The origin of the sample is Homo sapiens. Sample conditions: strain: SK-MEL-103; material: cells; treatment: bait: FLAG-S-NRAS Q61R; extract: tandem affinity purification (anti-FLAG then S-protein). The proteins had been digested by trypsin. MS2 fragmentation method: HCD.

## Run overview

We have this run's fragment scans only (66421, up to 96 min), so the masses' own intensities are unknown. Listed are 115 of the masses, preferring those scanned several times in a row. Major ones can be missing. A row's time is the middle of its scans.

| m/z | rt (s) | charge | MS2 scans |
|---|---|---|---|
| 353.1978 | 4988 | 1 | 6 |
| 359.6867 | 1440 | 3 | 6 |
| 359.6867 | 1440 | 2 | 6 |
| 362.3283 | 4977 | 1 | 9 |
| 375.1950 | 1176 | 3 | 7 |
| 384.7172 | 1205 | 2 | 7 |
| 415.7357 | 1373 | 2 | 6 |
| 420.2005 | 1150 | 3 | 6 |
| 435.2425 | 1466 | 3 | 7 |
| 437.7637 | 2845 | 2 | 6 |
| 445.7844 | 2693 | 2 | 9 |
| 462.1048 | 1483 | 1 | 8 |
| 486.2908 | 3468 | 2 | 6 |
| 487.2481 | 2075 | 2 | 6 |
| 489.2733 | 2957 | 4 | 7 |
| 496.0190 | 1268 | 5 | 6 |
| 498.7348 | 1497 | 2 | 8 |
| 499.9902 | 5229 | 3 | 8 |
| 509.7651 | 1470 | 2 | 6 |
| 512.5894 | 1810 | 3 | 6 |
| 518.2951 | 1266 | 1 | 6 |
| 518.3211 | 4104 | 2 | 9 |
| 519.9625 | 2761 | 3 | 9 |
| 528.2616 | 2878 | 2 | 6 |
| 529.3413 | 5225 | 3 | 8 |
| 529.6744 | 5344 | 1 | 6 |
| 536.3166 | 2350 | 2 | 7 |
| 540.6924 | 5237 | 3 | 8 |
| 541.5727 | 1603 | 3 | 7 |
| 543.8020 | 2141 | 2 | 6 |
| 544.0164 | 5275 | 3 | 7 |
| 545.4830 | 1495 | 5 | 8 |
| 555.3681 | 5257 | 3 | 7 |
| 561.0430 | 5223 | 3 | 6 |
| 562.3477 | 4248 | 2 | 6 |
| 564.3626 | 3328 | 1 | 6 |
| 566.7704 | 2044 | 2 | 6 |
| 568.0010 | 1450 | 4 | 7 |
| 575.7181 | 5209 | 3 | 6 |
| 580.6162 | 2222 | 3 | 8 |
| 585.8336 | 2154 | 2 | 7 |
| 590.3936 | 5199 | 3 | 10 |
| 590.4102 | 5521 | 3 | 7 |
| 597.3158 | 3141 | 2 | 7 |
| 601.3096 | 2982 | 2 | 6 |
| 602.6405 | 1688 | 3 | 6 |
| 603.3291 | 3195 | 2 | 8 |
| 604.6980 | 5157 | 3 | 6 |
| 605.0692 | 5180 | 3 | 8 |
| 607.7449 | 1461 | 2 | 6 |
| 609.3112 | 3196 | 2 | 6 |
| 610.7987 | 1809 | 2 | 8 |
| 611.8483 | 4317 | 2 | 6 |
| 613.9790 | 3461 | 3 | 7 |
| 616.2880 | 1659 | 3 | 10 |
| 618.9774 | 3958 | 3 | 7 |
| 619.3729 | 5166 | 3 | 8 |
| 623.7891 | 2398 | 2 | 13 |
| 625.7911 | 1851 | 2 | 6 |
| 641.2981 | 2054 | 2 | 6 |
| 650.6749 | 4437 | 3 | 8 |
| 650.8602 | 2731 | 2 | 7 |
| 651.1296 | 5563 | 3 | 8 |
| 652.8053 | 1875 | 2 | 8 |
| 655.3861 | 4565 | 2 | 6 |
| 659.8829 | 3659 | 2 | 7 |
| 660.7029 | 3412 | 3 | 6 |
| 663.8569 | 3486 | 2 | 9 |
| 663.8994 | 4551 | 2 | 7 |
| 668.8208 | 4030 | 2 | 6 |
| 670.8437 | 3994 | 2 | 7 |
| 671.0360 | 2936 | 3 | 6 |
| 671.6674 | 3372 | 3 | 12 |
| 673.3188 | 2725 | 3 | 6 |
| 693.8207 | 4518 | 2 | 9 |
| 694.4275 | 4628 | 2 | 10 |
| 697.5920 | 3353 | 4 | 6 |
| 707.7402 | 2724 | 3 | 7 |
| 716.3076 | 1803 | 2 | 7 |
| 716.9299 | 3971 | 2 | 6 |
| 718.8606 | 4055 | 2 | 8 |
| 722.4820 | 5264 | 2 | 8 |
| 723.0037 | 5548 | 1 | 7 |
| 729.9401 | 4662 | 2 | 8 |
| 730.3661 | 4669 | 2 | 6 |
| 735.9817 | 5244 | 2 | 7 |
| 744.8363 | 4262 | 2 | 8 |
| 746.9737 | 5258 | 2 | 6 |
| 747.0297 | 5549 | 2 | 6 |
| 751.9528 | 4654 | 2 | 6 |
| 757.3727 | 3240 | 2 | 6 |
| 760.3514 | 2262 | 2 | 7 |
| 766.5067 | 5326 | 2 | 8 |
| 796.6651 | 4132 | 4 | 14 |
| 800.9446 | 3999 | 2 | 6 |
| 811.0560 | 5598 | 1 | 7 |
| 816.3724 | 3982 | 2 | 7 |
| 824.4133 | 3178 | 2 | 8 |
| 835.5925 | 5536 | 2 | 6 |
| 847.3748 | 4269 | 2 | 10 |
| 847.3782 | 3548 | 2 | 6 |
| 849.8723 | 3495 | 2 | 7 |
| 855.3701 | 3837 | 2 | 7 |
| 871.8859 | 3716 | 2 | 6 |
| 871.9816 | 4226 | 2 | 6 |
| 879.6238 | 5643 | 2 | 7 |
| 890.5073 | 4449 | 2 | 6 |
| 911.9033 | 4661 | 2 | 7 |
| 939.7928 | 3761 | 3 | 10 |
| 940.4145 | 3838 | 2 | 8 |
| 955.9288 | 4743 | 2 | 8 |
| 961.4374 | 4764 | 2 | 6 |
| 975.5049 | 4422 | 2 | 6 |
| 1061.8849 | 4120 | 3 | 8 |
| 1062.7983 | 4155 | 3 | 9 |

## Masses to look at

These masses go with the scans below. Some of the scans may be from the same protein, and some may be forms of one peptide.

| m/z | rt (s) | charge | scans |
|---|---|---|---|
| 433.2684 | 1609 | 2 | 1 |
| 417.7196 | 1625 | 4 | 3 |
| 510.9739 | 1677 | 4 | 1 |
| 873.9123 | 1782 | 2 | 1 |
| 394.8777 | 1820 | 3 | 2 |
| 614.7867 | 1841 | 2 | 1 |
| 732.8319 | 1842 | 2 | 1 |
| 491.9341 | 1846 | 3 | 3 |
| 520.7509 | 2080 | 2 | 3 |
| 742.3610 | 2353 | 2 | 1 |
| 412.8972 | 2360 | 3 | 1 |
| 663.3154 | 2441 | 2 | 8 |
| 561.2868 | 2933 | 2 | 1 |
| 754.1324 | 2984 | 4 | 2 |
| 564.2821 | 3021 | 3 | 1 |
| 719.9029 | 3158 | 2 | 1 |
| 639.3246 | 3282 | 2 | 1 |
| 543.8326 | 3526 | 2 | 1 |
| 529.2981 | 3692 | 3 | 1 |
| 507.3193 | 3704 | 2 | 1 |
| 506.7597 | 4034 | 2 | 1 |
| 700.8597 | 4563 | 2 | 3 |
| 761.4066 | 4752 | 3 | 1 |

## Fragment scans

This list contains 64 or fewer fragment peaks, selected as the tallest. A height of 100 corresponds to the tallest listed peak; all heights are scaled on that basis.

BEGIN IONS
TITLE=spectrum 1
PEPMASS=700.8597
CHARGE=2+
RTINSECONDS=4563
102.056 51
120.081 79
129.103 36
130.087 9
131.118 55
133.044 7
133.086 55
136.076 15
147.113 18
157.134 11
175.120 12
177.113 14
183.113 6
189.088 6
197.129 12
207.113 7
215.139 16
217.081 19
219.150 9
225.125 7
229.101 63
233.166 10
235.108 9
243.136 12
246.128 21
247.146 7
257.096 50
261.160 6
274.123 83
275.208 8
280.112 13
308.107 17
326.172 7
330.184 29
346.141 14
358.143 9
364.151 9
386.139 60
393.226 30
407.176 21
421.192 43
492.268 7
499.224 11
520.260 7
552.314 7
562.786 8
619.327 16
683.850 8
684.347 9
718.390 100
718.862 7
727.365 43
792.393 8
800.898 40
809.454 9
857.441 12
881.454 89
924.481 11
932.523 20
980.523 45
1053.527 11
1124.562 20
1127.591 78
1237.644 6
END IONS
Peak assignments:
* 175.12 = y1
* 393.23 = y3
* 718.39 = y6
* 881.45 = y7
* 980.52 = y8
* 1127.59 = y9
* 274.12 = b2
* 421.19 = b3
* 520.26 = b4
* 246.13 = a2
* 492.27 = a4
* 326.17 = int PLD
* 407.18 = int C[Carbamidomethyl]FV
* 120.08 = Imm-F
* 133.04 = Imm-C(cam)
* 136.08 = Imm-Y
Candidates, best first:
1. LC[Carbamidomethyl]FVYPLDFAR, 99%
Source protein: ADP/ATP translocase 2 (SLC25A5, P05141) (or a close relative)

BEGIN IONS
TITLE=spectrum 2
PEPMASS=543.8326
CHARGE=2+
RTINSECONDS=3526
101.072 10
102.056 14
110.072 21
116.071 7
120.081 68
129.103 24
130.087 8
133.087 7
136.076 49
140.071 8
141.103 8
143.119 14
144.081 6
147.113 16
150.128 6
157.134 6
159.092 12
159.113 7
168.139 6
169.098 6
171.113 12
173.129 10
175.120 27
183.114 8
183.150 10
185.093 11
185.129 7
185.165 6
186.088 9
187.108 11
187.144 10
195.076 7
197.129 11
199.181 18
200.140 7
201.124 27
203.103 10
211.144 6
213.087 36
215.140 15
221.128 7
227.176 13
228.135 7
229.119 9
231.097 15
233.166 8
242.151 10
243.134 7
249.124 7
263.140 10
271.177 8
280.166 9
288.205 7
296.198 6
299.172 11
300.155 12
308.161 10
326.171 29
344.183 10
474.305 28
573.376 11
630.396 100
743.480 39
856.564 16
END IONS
Peak assignments:
* 175.12 = y1
* 288.21 = y2
* 474.31 = y4
* 573.38 = y5
* 630.40 = y6
* 743.48 = y7
* 856.56 = y8
* 231.10 = b2
* 344.18 = b3
* 271.18 = y2-NH3
* 213.09 = b2-H2O
* 326.17 = b3-H2O
* 102.06 = a1
* 203.10 = a2
Candidates, best first:
1. ETLLGVSVIR, 99%
Source protein: Multidrug resistance-associated protein 1 (ABCC1, P33527)

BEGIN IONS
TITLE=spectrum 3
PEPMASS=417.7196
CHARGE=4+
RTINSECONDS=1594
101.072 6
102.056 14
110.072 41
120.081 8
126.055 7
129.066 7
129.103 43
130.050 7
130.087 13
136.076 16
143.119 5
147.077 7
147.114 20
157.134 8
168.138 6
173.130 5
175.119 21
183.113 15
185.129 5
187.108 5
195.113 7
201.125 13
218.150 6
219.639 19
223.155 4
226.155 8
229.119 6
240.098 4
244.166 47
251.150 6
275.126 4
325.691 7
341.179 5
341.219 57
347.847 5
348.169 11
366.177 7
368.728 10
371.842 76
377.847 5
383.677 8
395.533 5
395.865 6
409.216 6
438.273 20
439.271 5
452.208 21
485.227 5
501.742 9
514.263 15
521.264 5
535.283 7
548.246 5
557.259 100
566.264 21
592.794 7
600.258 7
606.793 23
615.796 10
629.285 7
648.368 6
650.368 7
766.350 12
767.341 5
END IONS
Peak assignments:
* 147.11 = y1
* 244.17 = y2
* 341.22 = y3
* 438.27 = y4
* 219.64 = y4++
* 229.12 = b2
* 366.18 = b3
* 566.26 = b9++
* 377.85 = b9+++
* 615.80 = b10++
* 129.10 = y1-H2O
* 130.09 = y1-NH3
* 226.16 = y2-H2O
* 348.17 = b3-H2O
* 485.23 = b4-H2O
* 600.26 = b5-H2O
* 557.26 = b9-H2O++
* 606.79 = b10-H2O++
* 102.06 = a1
* 201.13 = a2
* 195.11 = int PP
* 275.13 = int HH
* 514.26 = int DIRE
* 110.07 = Imm-H
Candidates, best first:
1. EVHHDIREDVPPPK, 99%
Source protein: Coxsackievirus and adenovirus receptor (CXADR, P78310)

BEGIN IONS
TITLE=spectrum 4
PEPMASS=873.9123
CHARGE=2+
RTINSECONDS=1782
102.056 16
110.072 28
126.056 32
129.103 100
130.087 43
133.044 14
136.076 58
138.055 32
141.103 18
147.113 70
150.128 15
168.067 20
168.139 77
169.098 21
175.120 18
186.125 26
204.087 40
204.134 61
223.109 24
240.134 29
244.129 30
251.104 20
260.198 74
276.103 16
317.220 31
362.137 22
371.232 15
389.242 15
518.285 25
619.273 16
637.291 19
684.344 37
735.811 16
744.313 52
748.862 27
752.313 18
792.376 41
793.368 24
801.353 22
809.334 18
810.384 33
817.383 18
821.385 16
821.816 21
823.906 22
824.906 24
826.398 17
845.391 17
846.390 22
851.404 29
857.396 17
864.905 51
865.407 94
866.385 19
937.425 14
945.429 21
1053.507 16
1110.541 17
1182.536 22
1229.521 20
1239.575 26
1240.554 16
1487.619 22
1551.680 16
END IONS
Peak assignments:
* 147.11 = y1
* 260.20 = y2
* 389.24 = y3
* 518.29 = y4
* 810.38 = y6
* 1110.54 = y8
* 1239.58 = y9
* 684.34 = y10++
* 748.86 = y11++
* 792.38 = y12++
* 251.10 = b2
* 637.29 = b5
* 752.31 = b6
* 937.43 = b7
* 1229.52 = b9
* 1487.62 = b11
* 744.31 = b11++
* 129.10 = y1-H2O
* 130.09 = y1-NH3
* 371.23 = y3-H2O
* 793.37 = y6-NH3
* 362.14 = b3-H2O
* 619.27 = b5-H2O
* 735.81 = b11-NH3++
* 223.11 = a2
* 864.91 = p-H2O++
* 865.41 = p-NH3++
* 102.06 = Imm-E
* 136.08 = Imm-Y
Candidates, best first:
1. YSEKEDK[Carbamidomethyl]YEEEIK, 55%
2. YSEKED[Carbamidomethyl]KYEEEIK, 15%
3. none of these, 30%
The peaks do not settle the modification site.
Source protein: Tropomyosin alpha-4 chain (TPM4, P67936), if the peptide is right

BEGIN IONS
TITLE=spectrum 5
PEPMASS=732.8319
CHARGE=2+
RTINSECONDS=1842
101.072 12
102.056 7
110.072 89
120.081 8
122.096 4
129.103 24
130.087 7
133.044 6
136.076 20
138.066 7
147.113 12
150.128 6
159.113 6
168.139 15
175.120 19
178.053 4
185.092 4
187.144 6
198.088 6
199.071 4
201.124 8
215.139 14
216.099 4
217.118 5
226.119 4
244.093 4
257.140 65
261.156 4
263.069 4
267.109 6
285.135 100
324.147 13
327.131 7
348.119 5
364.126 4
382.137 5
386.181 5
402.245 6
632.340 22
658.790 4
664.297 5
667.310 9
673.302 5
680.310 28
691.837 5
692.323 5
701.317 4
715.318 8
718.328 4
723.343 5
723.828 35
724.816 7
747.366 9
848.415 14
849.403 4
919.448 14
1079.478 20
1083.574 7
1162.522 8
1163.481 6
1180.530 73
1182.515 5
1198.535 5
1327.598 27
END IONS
Peak assignments:
* 175.12 = y1
* 402.25 = y3
* 632.34 = y5
* 747.37 = y6
* 848.42 = y7
* 919.45 = y8
* 1079.48 = y9
* 1180.53 = y10
* 1327.60 = y11
* 664.30 = y11++
* 285.14 = b2
* 386.18 = b3
* 1162.52 = y10-H2O
* 257.14 = a2
* 723.83 = p-H2O++
* 216.10 = int EN-CO
* 244.09 = int EN
* 102.06 = Imm-E
* 110.07 = Imm-H
* 120.08 = Imm-F
* 133.04 = Imm-C(cam)
Candidates, best first:
1. HFTC[Carbamidomethyl]ATDTENIR, 99%
Source protein: Guanine nucleotide-binding protein subunit alpha-11 (GNA11, P29992) (or a close relative)

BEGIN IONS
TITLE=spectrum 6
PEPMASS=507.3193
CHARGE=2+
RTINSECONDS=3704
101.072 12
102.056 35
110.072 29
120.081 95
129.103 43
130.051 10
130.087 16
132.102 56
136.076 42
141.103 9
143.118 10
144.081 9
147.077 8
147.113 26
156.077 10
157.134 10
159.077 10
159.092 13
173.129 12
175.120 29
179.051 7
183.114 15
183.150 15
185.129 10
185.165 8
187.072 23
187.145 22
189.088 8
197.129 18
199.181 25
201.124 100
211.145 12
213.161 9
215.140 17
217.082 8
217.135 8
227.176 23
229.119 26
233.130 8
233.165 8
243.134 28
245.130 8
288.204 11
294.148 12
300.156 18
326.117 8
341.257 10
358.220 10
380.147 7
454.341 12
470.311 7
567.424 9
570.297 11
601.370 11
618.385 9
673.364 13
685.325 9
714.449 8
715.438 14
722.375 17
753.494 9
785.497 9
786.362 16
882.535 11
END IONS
Peak assignments:
* 132.10 = y1
* 341.26 = b3
* 454.34 = b4
* 567.42 = b5
* 753.49 = b7
* 882.54 = b8
* 243.13 = y2-H2O
* 300.16 = y3-H2O
* 102.06 = Imm-E
Candidates, best first:
1. KLVILEGEL, 75%
2. none of these, 25%
Source protein: Tropomyosin alpha-4 chain (TPM4, P67936) (or a close relative), if the peptide is right

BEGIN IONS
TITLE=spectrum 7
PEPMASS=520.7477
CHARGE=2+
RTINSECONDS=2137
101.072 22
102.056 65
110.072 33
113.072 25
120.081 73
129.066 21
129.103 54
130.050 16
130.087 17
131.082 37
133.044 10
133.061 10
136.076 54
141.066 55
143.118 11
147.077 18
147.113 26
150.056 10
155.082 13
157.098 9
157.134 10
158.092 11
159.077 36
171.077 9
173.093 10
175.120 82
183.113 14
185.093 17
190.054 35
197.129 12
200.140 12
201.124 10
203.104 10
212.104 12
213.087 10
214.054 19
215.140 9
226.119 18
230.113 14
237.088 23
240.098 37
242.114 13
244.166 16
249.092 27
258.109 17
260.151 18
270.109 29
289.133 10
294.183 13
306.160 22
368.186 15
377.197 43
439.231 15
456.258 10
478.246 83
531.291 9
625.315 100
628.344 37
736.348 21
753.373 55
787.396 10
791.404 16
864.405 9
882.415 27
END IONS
Peak assignments:
* 175.12 = y1
* 306.16 = y2
* 377.20 = y3
* 478.25 = y4
* 625.32 = y5
* 753.37 = y6
* 882.42 = y7
* 159.08 = b2
* 158.09 = y1-NH3
* 289.13 = y2-NH3
* 736.35 = y6-NH3
* 368.19 = y6-H2O++
* 864.41 = y7-H2O
* 141.07 = b2-H2O
* 270.11 = b3-H2O
* 131.08 = a2
* 155.08 = int TA-H2O
* 173.09 = int TA
* 230.11 = int EQ-CO
* 240.10 = int EQ-H2O
* 258.11 = int EQ
* 101.07 = Imm-Q
* 102.06 = Imm-E
* 120.08 = Imm-F
Candidates, best first:
1. GTEQFTAMR, 99%
Source protein: Ras-related protein Rap-1A (RAP1A, P62834) (or a close relative)

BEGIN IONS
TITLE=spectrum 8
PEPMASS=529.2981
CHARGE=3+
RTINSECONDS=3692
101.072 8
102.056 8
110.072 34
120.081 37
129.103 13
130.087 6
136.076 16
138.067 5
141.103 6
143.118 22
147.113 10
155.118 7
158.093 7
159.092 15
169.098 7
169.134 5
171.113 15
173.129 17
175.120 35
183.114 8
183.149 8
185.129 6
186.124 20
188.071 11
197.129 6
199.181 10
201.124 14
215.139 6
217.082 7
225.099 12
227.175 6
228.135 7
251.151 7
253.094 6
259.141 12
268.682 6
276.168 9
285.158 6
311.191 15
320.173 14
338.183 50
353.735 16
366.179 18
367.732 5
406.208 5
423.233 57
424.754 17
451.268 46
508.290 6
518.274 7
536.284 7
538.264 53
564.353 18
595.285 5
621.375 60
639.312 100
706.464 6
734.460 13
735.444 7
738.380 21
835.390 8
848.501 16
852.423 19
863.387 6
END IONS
Peak assignments:
* 147.11 = y1
* 197.13 = y3++
* 251.15 = b2
* 508.29 = b4
* 621.38 = b5
* 311.19 = b5++
* 734.46 = b6
* 367.73 = b6++
* 848.50 = b7
* 424.75 = b7++
* 129.10 = y1-H2O
* 130.09 = y1-NH3
* 706.46 = a6
* 102.06 = Imm-E
* 110.07 = Imm-H
* 120.08 = Imm-F
Candidates, best first:
1. HLEKILNVDEFVK selected as M+2, 85%
2. none of these, 15%
Source protein: Integrator complex subunit 7 (INTS7, Q9NVH2)

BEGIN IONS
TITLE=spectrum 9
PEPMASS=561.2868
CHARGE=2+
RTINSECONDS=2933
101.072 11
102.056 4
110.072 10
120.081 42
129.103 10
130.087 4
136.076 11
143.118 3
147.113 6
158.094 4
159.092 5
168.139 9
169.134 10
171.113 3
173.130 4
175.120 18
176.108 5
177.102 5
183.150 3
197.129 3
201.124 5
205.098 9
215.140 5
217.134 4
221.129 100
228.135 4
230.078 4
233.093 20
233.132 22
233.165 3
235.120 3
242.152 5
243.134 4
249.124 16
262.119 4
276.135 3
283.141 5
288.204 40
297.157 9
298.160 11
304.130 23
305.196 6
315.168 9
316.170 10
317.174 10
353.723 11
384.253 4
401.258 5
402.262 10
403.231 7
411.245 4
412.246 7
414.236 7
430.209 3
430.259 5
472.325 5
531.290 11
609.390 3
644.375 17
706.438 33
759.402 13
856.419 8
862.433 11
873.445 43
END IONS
Peak assignments:
* 175.12 = y1
* 288.20 = y2
* 403.23 = y3
* 531.29 = y4
* 644.38 = y5
* 759.40 = y6
* 873.45 = y7
* 249.12 = b2
* 158.09 = y1-NH3
* 856.42 = y7-NH3
* 221.13 = a2
* 230.08 = int ND
* 242.15 = int LQ
* 262.12 = int FN
* 101.07 = Imm-Q
* 120.08 = Imm-F
Candidates, best first:
1. TFNDLQDLR, 99%
Source protein: Ras-related protein Rap-1A (RAP1A, P62834) (or a close relative)

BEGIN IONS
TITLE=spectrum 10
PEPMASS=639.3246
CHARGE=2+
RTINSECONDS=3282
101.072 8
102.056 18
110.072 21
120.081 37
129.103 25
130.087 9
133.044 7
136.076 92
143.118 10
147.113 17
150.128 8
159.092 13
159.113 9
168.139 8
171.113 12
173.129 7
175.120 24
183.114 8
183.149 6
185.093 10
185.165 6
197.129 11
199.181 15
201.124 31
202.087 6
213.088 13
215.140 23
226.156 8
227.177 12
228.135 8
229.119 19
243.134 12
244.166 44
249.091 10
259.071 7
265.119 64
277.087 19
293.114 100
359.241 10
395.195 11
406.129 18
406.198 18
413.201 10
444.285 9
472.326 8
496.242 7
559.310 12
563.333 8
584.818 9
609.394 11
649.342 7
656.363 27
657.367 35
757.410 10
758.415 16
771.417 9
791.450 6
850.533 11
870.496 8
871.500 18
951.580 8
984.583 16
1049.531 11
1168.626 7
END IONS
Peak assignments:
* 175.12 = y1
* 563.33 = y4
* 791.45 = y6
* 1049.53 = y8
* 229.12 = b2
* 201.12 = a2
* 101.07 = Imm-Q
* 102.06 = Imm-E
* 120.08 = Imm-F
Candidates, best first:
1. VEEEDLFLQR, 40%
2. VEEEGEIVM[Oxidation]VK, 5%
3. none of these, 55%
Another sequence also explains some of the peaks.
Source protein: E3 ubiquitin-protein ligase TRIM4 (TRIM4, Q9C037), if the peptide is right

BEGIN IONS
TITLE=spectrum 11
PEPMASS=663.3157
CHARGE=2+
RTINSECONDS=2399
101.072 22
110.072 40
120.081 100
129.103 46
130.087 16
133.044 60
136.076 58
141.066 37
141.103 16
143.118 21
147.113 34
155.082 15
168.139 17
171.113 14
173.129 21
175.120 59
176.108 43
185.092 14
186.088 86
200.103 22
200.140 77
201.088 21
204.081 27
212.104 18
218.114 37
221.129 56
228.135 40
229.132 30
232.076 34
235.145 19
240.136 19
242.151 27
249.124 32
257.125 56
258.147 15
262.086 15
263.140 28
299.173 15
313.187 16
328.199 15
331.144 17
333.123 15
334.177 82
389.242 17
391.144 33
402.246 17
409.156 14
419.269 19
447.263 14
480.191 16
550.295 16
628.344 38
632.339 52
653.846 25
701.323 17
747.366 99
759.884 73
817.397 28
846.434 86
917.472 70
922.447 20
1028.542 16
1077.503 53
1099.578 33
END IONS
Peak assignments:
* 175.12 = y1
* 402.25 = y3
* 632.34 = y5
* 747.37 = y6
* 846.43 = y7
* 917.47 = y8
* 1077.50 = y9
* 249.12 = b2
* 409.16 = b3
* 480.19 = b4
* 391.14 = b3-H2O
* 221.13 = a2
* 331.14 = int C[Carbamidomethyl]AV
* 333.12 = int TC[Carbamidomethyl]A
* 120.08 = Imm-F
* 133.04 = Imm-C(cam)
Candidates, best first:
1. FTC[Carbamidomethyl]AVDTENIR, 99%
Source protein: Guanine nucleotide-binding protein G(s) subunit alpha isoforms short (GNAS, P63092) (or a close relative)

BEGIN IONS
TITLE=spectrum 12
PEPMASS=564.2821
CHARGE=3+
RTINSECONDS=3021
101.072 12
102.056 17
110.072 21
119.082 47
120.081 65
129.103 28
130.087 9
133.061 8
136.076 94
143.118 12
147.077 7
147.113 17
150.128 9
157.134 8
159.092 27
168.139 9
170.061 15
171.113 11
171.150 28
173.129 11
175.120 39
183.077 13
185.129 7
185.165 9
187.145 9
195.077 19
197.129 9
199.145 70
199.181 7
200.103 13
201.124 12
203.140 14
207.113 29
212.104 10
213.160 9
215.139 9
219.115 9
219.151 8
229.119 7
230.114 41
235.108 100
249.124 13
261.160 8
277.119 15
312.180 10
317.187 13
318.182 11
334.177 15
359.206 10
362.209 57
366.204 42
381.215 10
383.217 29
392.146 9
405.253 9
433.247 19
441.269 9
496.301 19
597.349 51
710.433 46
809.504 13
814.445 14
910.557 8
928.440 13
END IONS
Peak assignments:
* 175.12 = y1
* 312.18 = y2
* 383.22 = y3
* 496.30 = y4
* 597.35 = y5
* 710.43 = y6
* 809.50 = y7
* 405.25 = y7++
* 910.56 = y8
* 230.11 = b2
* 212.10 = b2-H2O
* 392.15 = int FED
* 101.07 = Imm-Q
* 102.06 = Imm-E
* 110.07 = Imm-H
* 120.08 = Imm-F
Candidates, best first:
1. TQFEDC[Carbamidomethyl]TVLTIAHR, 99%
Source protein: Multidrug resistance-associated protein 1 (ABCC1, P33527)

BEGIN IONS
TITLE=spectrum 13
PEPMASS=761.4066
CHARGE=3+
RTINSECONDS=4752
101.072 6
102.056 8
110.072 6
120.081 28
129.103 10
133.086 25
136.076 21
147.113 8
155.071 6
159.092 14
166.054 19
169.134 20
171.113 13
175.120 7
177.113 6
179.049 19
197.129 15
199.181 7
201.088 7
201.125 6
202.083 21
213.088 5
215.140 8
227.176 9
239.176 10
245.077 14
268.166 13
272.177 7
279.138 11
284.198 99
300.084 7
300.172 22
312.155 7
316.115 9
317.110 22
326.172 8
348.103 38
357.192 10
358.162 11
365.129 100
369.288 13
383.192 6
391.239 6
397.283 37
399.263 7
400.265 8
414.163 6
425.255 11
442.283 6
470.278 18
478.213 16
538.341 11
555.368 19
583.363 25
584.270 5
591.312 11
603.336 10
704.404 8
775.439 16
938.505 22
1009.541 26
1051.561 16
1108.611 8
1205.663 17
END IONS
Peak assignments:
* 147.11 = y1
* 391.24 = y3
* 704.40 = y6
* 775.44 = y7
* 938.51 = y8
* 1009.54 = y9
* 1108.61 = y10
* 1205.66 = y11
* 603.34 = y11++
* 129.10 = y1-H2O
* 102.06 = Imm-E
* 120.08 = Imm-F
* 136.08 = Imm-Y
Candidates, best first:
1. FSIVGTRSNDPVAYALAEMLK, 90%
Source protein: Tropomodulin-1 (TMOD1, P28289)

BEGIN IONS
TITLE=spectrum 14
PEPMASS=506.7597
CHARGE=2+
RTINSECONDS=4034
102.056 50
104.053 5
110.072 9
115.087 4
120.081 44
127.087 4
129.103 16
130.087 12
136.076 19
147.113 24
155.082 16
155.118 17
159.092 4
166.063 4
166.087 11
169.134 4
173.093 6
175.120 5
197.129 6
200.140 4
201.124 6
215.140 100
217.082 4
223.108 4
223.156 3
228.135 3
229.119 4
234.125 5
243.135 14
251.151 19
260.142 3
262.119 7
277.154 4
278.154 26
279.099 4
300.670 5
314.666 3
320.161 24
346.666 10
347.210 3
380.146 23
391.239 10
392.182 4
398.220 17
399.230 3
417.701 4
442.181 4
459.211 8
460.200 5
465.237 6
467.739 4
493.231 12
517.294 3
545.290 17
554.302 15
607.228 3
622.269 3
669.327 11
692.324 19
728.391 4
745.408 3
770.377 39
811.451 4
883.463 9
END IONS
Peak assignments:
* 147.11 = y1
* 278.15 = y2
* 391.24 = y3
* 554.30 = y4
* 669.33 = y5
* 770.38 = y6
* 883.46 = y7
* 243.14 = b2
* 459.21 = b4
* 622.27 = b5
* 129.10 = y1-H2O
* 130.09 = y1-NH3
* 260.14 = y2-H2O
* 102.06 = a1
* 215.14 = a2
* 217.08 = int TD
* 277.15 = int YL
* 279.10 = int DY
* 380.15 = int TDY
* 392.18 = int DYL
* 493.23 = int LTDY
* 104.05 = Imm-M
* 136.08 = Imm-Y
Candidates, best first:
1. ELTDYLMK, 99%
Source protein: POTE ankyrin domain family member I (POTEI, P0CG38) (or a close relative)

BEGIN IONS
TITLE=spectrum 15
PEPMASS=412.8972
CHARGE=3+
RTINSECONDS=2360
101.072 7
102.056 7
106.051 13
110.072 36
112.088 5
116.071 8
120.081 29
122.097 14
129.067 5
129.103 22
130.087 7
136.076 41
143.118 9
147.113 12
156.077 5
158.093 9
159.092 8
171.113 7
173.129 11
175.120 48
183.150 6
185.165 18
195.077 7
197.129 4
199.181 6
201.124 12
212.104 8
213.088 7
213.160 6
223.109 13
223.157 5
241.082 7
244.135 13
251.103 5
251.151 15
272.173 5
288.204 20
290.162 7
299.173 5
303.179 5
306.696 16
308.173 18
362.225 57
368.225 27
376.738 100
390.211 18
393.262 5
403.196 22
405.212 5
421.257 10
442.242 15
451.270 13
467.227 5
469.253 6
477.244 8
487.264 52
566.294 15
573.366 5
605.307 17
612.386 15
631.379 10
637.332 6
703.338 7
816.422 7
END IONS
Peak assignments:
* 175.12 = y1
* 303.18 = y2
* 390.21 = y3
* 487.26 = y4
* 244.14 = y4++
* 703.34 = y6
* 816.42 = y7
* 477.24 = y8++
* 171.11 = b2
* 421.26 = b4
* 158.09 = y1-NH3
* 469.25 = y4-H2O
* 143.12 = a2
* 393.26 = a4
* 308.17 = int GLH
* 467.23 = int HLTD
* 101.07 = Imm-Q
* 110.07 = Imm-H
* 112.09 = Imm-R-NH3
Candidates, best first:
1. LGLHLTDPSQR, 99%
Source protein: Catenin beta-1 (CTNNB1, P35222)

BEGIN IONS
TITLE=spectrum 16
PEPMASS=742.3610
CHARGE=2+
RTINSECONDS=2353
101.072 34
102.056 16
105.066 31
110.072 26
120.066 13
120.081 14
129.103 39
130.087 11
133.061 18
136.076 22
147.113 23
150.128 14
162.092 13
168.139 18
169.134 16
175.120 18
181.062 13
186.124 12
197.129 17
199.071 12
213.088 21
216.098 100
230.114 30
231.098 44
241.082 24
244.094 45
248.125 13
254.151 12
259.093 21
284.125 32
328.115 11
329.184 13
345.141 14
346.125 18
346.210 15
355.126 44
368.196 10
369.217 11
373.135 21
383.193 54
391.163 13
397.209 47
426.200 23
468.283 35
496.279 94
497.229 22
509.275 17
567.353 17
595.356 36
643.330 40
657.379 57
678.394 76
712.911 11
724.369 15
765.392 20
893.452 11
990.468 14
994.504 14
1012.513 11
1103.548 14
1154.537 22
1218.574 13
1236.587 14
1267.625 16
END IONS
Peak assignments:
* 120.07 = y1
* 248.13 = y2
* 1012.51 = y9
* 259.09 = b2
* 373.14 = b3
* 1236.59 = b11
* 230.11 = y2-H2O
* 346.13 = y3-NH3
* 994.50 = y9-H2O
* 241.08 = b2-H2O
* 355.13 = b3-H2O
* 990.47 = b9-H2O
* 1103.55 = b10-H2O
* 1218.57 = b11-H2O
* 102.06 = a1
* 231.10 = a2
* 345.14 = a3
* 101.07 = Imm-Q
* 110.07 = Imm-H
Candidates, best first:
1. EENVGLHQTLDQT, 90%
Source protein: Tropomyosin alpha-4 chain (TPM4, P67936)

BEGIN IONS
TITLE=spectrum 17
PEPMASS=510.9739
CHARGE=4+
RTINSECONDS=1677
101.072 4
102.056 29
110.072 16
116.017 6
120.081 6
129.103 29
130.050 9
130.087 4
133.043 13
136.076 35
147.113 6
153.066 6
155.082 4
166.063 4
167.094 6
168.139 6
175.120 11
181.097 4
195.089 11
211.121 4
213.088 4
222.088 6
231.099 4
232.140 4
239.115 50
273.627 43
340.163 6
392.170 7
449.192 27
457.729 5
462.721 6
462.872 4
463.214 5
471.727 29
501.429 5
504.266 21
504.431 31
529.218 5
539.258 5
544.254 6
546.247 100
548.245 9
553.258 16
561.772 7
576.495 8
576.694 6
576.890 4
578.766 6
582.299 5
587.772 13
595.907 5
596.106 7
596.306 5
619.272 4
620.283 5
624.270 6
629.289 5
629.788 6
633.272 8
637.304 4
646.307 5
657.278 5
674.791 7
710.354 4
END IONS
Peak assignments:
* 175.12 = y1
* 232.14 = y2
* 392.17 = y3
* 449.19 = y4
* 546.25 = y5
* 273.63 = y5++
* 239.12 = b2
* 340.16 = b3
* 471.73 = b8++
* 553.26 = b9++
* 633.27 = b10++
* 529.22 = y5-NH3
* 657.28 = y6-H2O
* 462.72 = b8-H2O++
* 463.21 = b8-NH3++
* 544.25 = b9-H2O++
* 624.27 = b10-H2O++
* 674.79 = b11-H2O++
* 211.12 = a2
* 155.08 = int PG
* 213.09 = int TE-H2O
* 231.10 = int TE
* 102.06 = Imm-E
* 110.07 = Imm-H
* 133.04 = Imm-C(cam)
* 136.08 = Imm-Y
Candidates, best first:
1. THTGERPYYC[Carbamidomethyl]TEPGC[Carbamidomethyl]GR, 99%
Source protein: Zinc finger protein 143 (ZNF143, P52747)

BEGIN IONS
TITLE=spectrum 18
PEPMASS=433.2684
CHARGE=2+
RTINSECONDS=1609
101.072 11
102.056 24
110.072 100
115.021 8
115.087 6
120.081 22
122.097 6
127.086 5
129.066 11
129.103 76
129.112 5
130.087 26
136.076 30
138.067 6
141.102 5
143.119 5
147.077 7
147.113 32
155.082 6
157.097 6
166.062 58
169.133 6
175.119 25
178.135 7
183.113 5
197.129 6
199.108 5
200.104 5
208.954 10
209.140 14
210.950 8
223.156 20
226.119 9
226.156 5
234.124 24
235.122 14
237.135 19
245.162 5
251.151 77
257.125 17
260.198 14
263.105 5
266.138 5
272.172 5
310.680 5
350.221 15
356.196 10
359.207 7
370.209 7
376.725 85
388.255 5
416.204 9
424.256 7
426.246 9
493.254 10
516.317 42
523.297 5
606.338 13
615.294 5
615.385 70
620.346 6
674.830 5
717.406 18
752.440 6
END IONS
Peak assignments:
* 147.11 = y1
* 260.20 = y2
* 388.26 = y3
* 615.39 = y5
* 752.44 = y6
* 376.73 = y6++
* 251.15 = b2
* 606.34 = b5
* 129.10 = y1-H2O
* 130.09 = y1-NH3
* 223.16 = a2
* 356.20 = int NLQ
* 493.25 = int HNLQ
* 101.07 = Imm-Q
* 110.07 = Imm-H
Candidates, best first:
1. LHNLQIK, 98%
Source protein: T-lymphocyte activation antigen CD86 (CD86, P42081)

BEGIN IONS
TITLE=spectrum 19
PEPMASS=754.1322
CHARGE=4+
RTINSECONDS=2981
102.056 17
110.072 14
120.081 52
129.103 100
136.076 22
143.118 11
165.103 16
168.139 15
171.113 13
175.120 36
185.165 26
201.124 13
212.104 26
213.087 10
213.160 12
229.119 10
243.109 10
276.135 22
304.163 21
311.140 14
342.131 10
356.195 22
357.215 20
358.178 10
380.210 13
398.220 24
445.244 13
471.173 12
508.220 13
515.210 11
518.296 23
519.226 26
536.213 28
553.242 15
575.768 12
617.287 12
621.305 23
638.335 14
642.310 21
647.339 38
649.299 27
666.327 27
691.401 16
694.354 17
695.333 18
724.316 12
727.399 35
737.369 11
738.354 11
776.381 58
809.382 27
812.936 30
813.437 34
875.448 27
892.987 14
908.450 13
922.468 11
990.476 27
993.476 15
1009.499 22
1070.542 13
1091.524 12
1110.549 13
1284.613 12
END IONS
Peak assignments:
* 175.12 = y1
* 304.16 = y2
* 518.30 = y4
* 647.34 = y5
* 776.38 = y6
* 875.45 = y7
* 990.48 = y8
* 1091.52 = y9
* 695.33 = y12++
* 213.16 = b2
* 812.94 = b14++
* 185.17 = a2
* 342.13 = int PDE
* 471.17 = int PDEE
* 515.21 = int PNSTD
* 102.06 = Imm-E
* 136.08 = Imm-Y
* 813.44 = b14++ M+1
Candidates, best first:
1. VIKPTQYKPVPDEEPNSTDVEETLER, 90%
Source protein: Tropomodulin-1 (TMOD1, P28289)

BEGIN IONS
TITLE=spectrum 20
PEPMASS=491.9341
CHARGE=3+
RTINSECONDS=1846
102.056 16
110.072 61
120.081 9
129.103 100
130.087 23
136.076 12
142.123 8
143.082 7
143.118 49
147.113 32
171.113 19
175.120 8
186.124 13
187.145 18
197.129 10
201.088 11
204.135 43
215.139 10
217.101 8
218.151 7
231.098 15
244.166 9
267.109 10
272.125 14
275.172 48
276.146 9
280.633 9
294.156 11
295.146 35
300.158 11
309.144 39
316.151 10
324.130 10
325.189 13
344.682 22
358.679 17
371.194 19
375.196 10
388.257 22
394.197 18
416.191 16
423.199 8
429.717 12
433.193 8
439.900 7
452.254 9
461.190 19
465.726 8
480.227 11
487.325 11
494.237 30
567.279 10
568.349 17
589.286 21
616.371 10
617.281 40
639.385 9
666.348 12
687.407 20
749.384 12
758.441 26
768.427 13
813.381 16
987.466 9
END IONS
Peak assignments:
* 175.12 = y1
* 487.33 = y3
* 244.17 = y3++
* 987.47 = b10
* 102.06 = Imm-E
Candidates, best first:
1. LSGSLDEEVGRRR, 60%
2. none of these, 40%
Source protein: Envoplakin (EVPL, Q92817), if the peptide is right

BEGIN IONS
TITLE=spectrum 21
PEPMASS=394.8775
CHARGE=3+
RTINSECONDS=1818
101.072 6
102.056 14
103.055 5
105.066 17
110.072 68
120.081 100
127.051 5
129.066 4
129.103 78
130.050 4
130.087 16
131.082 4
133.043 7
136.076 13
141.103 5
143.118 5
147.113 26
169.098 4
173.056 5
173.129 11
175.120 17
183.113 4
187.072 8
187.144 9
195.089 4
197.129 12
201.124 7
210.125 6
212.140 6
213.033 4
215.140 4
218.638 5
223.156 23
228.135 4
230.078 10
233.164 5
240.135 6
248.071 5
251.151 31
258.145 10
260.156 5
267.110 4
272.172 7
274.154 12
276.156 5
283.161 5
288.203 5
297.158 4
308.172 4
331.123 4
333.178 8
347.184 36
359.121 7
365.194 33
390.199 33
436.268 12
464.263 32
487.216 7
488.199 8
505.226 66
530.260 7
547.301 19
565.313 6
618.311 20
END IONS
Peak assignments:
* 147.11 = y1
* 276.16 = y2
* 333.18 = y3
* 390.20 = y4
* 505.23 = y5
* 618.31 = y6
* 251.15 = b2
* 365.19 = b3
* 464.26 = b4
* 565.31 = b5
* 283.16 = b5++
* 129.10 = y1-H2O
* 130.09 = y1-NH3
* 258.15 = y2-H2O
* 487.22 = y5-H2O
* 488.20 = y5-NH3
* 347.18 = b3-H2O
* 547.30 = b5-H2O
* 274.15 = b5-H2O++
* 223.16 = a2
* 436.27 = a4
* 173.06 = int N[Deamidated]G
* 173.13 = int VT-CO
* 183.11 = int VT-H2O
* 187.07 = int GE
* 187.14 = int TI-CO
* 197.13 = int TI-H2O
* 201.12 = int VT
* 215.14 = int TI
* 228.14 = int IN
* 230.08 = int N[Deamidated]GG
* 359.12 = int N[Deamidated]GGE
* 102.06 = Imm-E
* 110.07 = Imm-H
Candidates, best first:
1. HINVTIN[Deamidated]GGEK, 99%
Source protein: Multidrug resistance-associated protein 1 (ABCC1, P33527)

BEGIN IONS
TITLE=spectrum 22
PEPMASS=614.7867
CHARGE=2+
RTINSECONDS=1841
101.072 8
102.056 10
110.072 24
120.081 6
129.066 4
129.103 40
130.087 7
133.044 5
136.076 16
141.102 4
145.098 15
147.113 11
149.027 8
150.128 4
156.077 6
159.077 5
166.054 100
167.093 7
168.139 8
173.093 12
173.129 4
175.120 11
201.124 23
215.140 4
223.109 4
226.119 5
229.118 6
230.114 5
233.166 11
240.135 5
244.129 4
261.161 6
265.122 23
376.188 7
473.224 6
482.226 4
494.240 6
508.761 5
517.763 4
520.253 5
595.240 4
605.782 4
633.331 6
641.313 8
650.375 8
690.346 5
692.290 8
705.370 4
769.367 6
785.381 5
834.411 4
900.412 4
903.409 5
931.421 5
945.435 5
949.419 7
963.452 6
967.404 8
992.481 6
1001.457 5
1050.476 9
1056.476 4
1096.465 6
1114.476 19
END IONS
Peak assignments:
* 175.12 = y1
* 494.24 = y4
* 641.31 = y5
* 769.37 = y6
* 1056.48 = y9
* 173.09 = b2
* 230.11 = b3
* 705.37 = y6-CH4SO
* 834.41 = y7-CH4SO
* 992.48 = y9-CH4SO
* 145.10 = a2
* 605.78 = p-H2O++
* 101.07 = Imm-Q
* 102.06 = Imm-E
* 120.08 = Imm-F
Candidates, best first:
1. TAGTEQFTAM[Oxidation]R, 80%
2. none of these, 20%
Source protein: Ras-related protein Rap-1A (RAP1A, P62834) (or a close relative), if the peptide is right

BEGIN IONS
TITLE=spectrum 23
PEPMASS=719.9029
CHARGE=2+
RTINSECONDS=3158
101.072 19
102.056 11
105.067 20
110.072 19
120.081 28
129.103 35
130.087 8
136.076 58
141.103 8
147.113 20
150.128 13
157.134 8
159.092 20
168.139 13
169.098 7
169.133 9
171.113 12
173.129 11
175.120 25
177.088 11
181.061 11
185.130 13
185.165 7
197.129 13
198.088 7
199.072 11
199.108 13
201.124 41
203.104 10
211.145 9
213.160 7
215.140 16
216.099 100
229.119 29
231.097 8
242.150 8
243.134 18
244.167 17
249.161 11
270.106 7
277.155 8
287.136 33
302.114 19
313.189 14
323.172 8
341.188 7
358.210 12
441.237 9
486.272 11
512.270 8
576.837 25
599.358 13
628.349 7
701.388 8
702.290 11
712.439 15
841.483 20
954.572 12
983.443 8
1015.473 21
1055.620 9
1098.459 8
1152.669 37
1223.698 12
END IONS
Peak assignments:
* 147.11 = y1
* 244.17 = y2
* 358.21 = y3
* 486.27 = y4
* 599.36 = y5
* 712.44 = y6
* 841.48 = y7
* 954.57 = y8
* 1055.62 = y9
* 1152.67 = y10
* 576.84 = y10++
* 1223.70 = y11
* 216.10 = b2
* 287.14 = b3
* 129.10 = y1-H2O
* 130.09 = y1-NH3
* 341.19 = y3-NH3
* 198.09 = b2-H2O
* 199.07 = b2-NH3
* 270.11 = b3-NH3
* 441.24 = int PTLE
* 101.07 = Imm-Q
* 102.06 = Imm-E
Candidates, best first:
1. SQAPTLELLQNPK, 99%
Source protein: E3 ubiquitin-protein ligase TRIM4 (TRIM4, Q9C037)

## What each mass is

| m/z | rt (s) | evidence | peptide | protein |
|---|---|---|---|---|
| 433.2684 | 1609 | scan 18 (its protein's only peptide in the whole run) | LHNLQIK | CD86 (rests on one peptide) |
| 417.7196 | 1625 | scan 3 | EVHHDIREDVPPPK | CXADR |
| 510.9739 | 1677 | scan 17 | THTGERPYYC[Carbamidomethyl]TEPGC[Carbamidomethyl]GR | ZNF143 |
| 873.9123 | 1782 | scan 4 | YSEKEDK[Carbamidomethyl]YEEEIK (uncertain) | TPM4, if the peptide is right |
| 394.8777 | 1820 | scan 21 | HINVTIN[Deamidated]GGEK | ABCC1 |
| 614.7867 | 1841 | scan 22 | TAGTEQFTAM[Oxidation]R (uncertain) | RAP1A (or a close relative), if the peptide is right |
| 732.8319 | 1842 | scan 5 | HFTC[Carbamidomethyl]ATDTENIR | GNA11 (or a close relative) |
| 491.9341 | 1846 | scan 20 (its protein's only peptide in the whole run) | LSGSLDEEVGRRR (uncertain) | EVPL, if the peptide is right (rests on one peptide) |
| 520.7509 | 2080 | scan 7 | GTEQFTAMR | RAP1A (or a close relative) |
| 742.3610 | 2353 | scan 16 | EENVGLHQTLDQT | TPM4 |
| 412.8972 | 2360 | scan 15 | LGLHLTDPSQR | CTNNB1 |
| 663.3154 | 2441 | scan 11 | FTC[Carbamidomethyl]AVDTENIR | GNAS (or a close relative) |
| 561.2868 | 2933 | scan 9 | TFNDLQDLR | RAP1A (or a close relative) |
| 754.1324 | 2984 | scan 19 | VIKPTQYKPVPDEEPNSTDVEETLER | TMOD1 |
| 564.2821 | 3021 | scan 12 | TQFEDC[Carbamidomethyl]TVLTIAHR | ABCC1 |
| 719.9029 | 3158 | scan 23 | SQAPTLELLQNPK | TRIM4 |
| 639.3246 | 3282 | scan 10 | VEEEDLFLQR (only a guess) | TRIM4, if the peptide is right |
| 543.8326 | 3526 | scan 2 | ETLLGVSVIR | ABCC1 |
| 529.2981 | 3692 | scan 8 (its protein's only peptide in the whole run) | HLEKILNVDEFVK selected as M+2 | INTS7 (rests on one peptide) |
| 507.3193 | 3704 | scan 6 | KLVILEGEL (uncertain) | TPM4 (or a close relative), if the peptide is right |
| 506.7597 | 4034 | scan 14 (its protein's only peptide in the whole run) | ELTDYLMK | POTEI (or a close relative) (rests on one peptide) |
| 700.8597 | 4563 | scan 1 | LC[Carbamidomethyl]FVYPLDFAR | SLC25A5 (or a close relative) |
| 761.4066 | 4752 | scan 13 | FSIVGTRSNDPVAYALAEMLK | TMOD1 |

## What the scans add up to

- Scans 2, 12 and 21: 3 peptides of Multidrug resistance-associated protein 1 (ABCC1, P33527). These scans cover residues 1157-1166, 1312-1322 and 1474-1487 of its 1531 residues.
- Scans 7 and 9: 2 peptides of Ras-related protein Rap-1A (RAP1A, P62834). These scans cover residues 60-68 and 89-97 of its 184 residues. Each could also come from a close relative. Scan 22 may belong here too.
- Scans 13 and 19: 2 peptides of Tropomodulin-1 (TMOD1, P28289). These scans cover residues 164-189 and 229-249 of its 359 residues.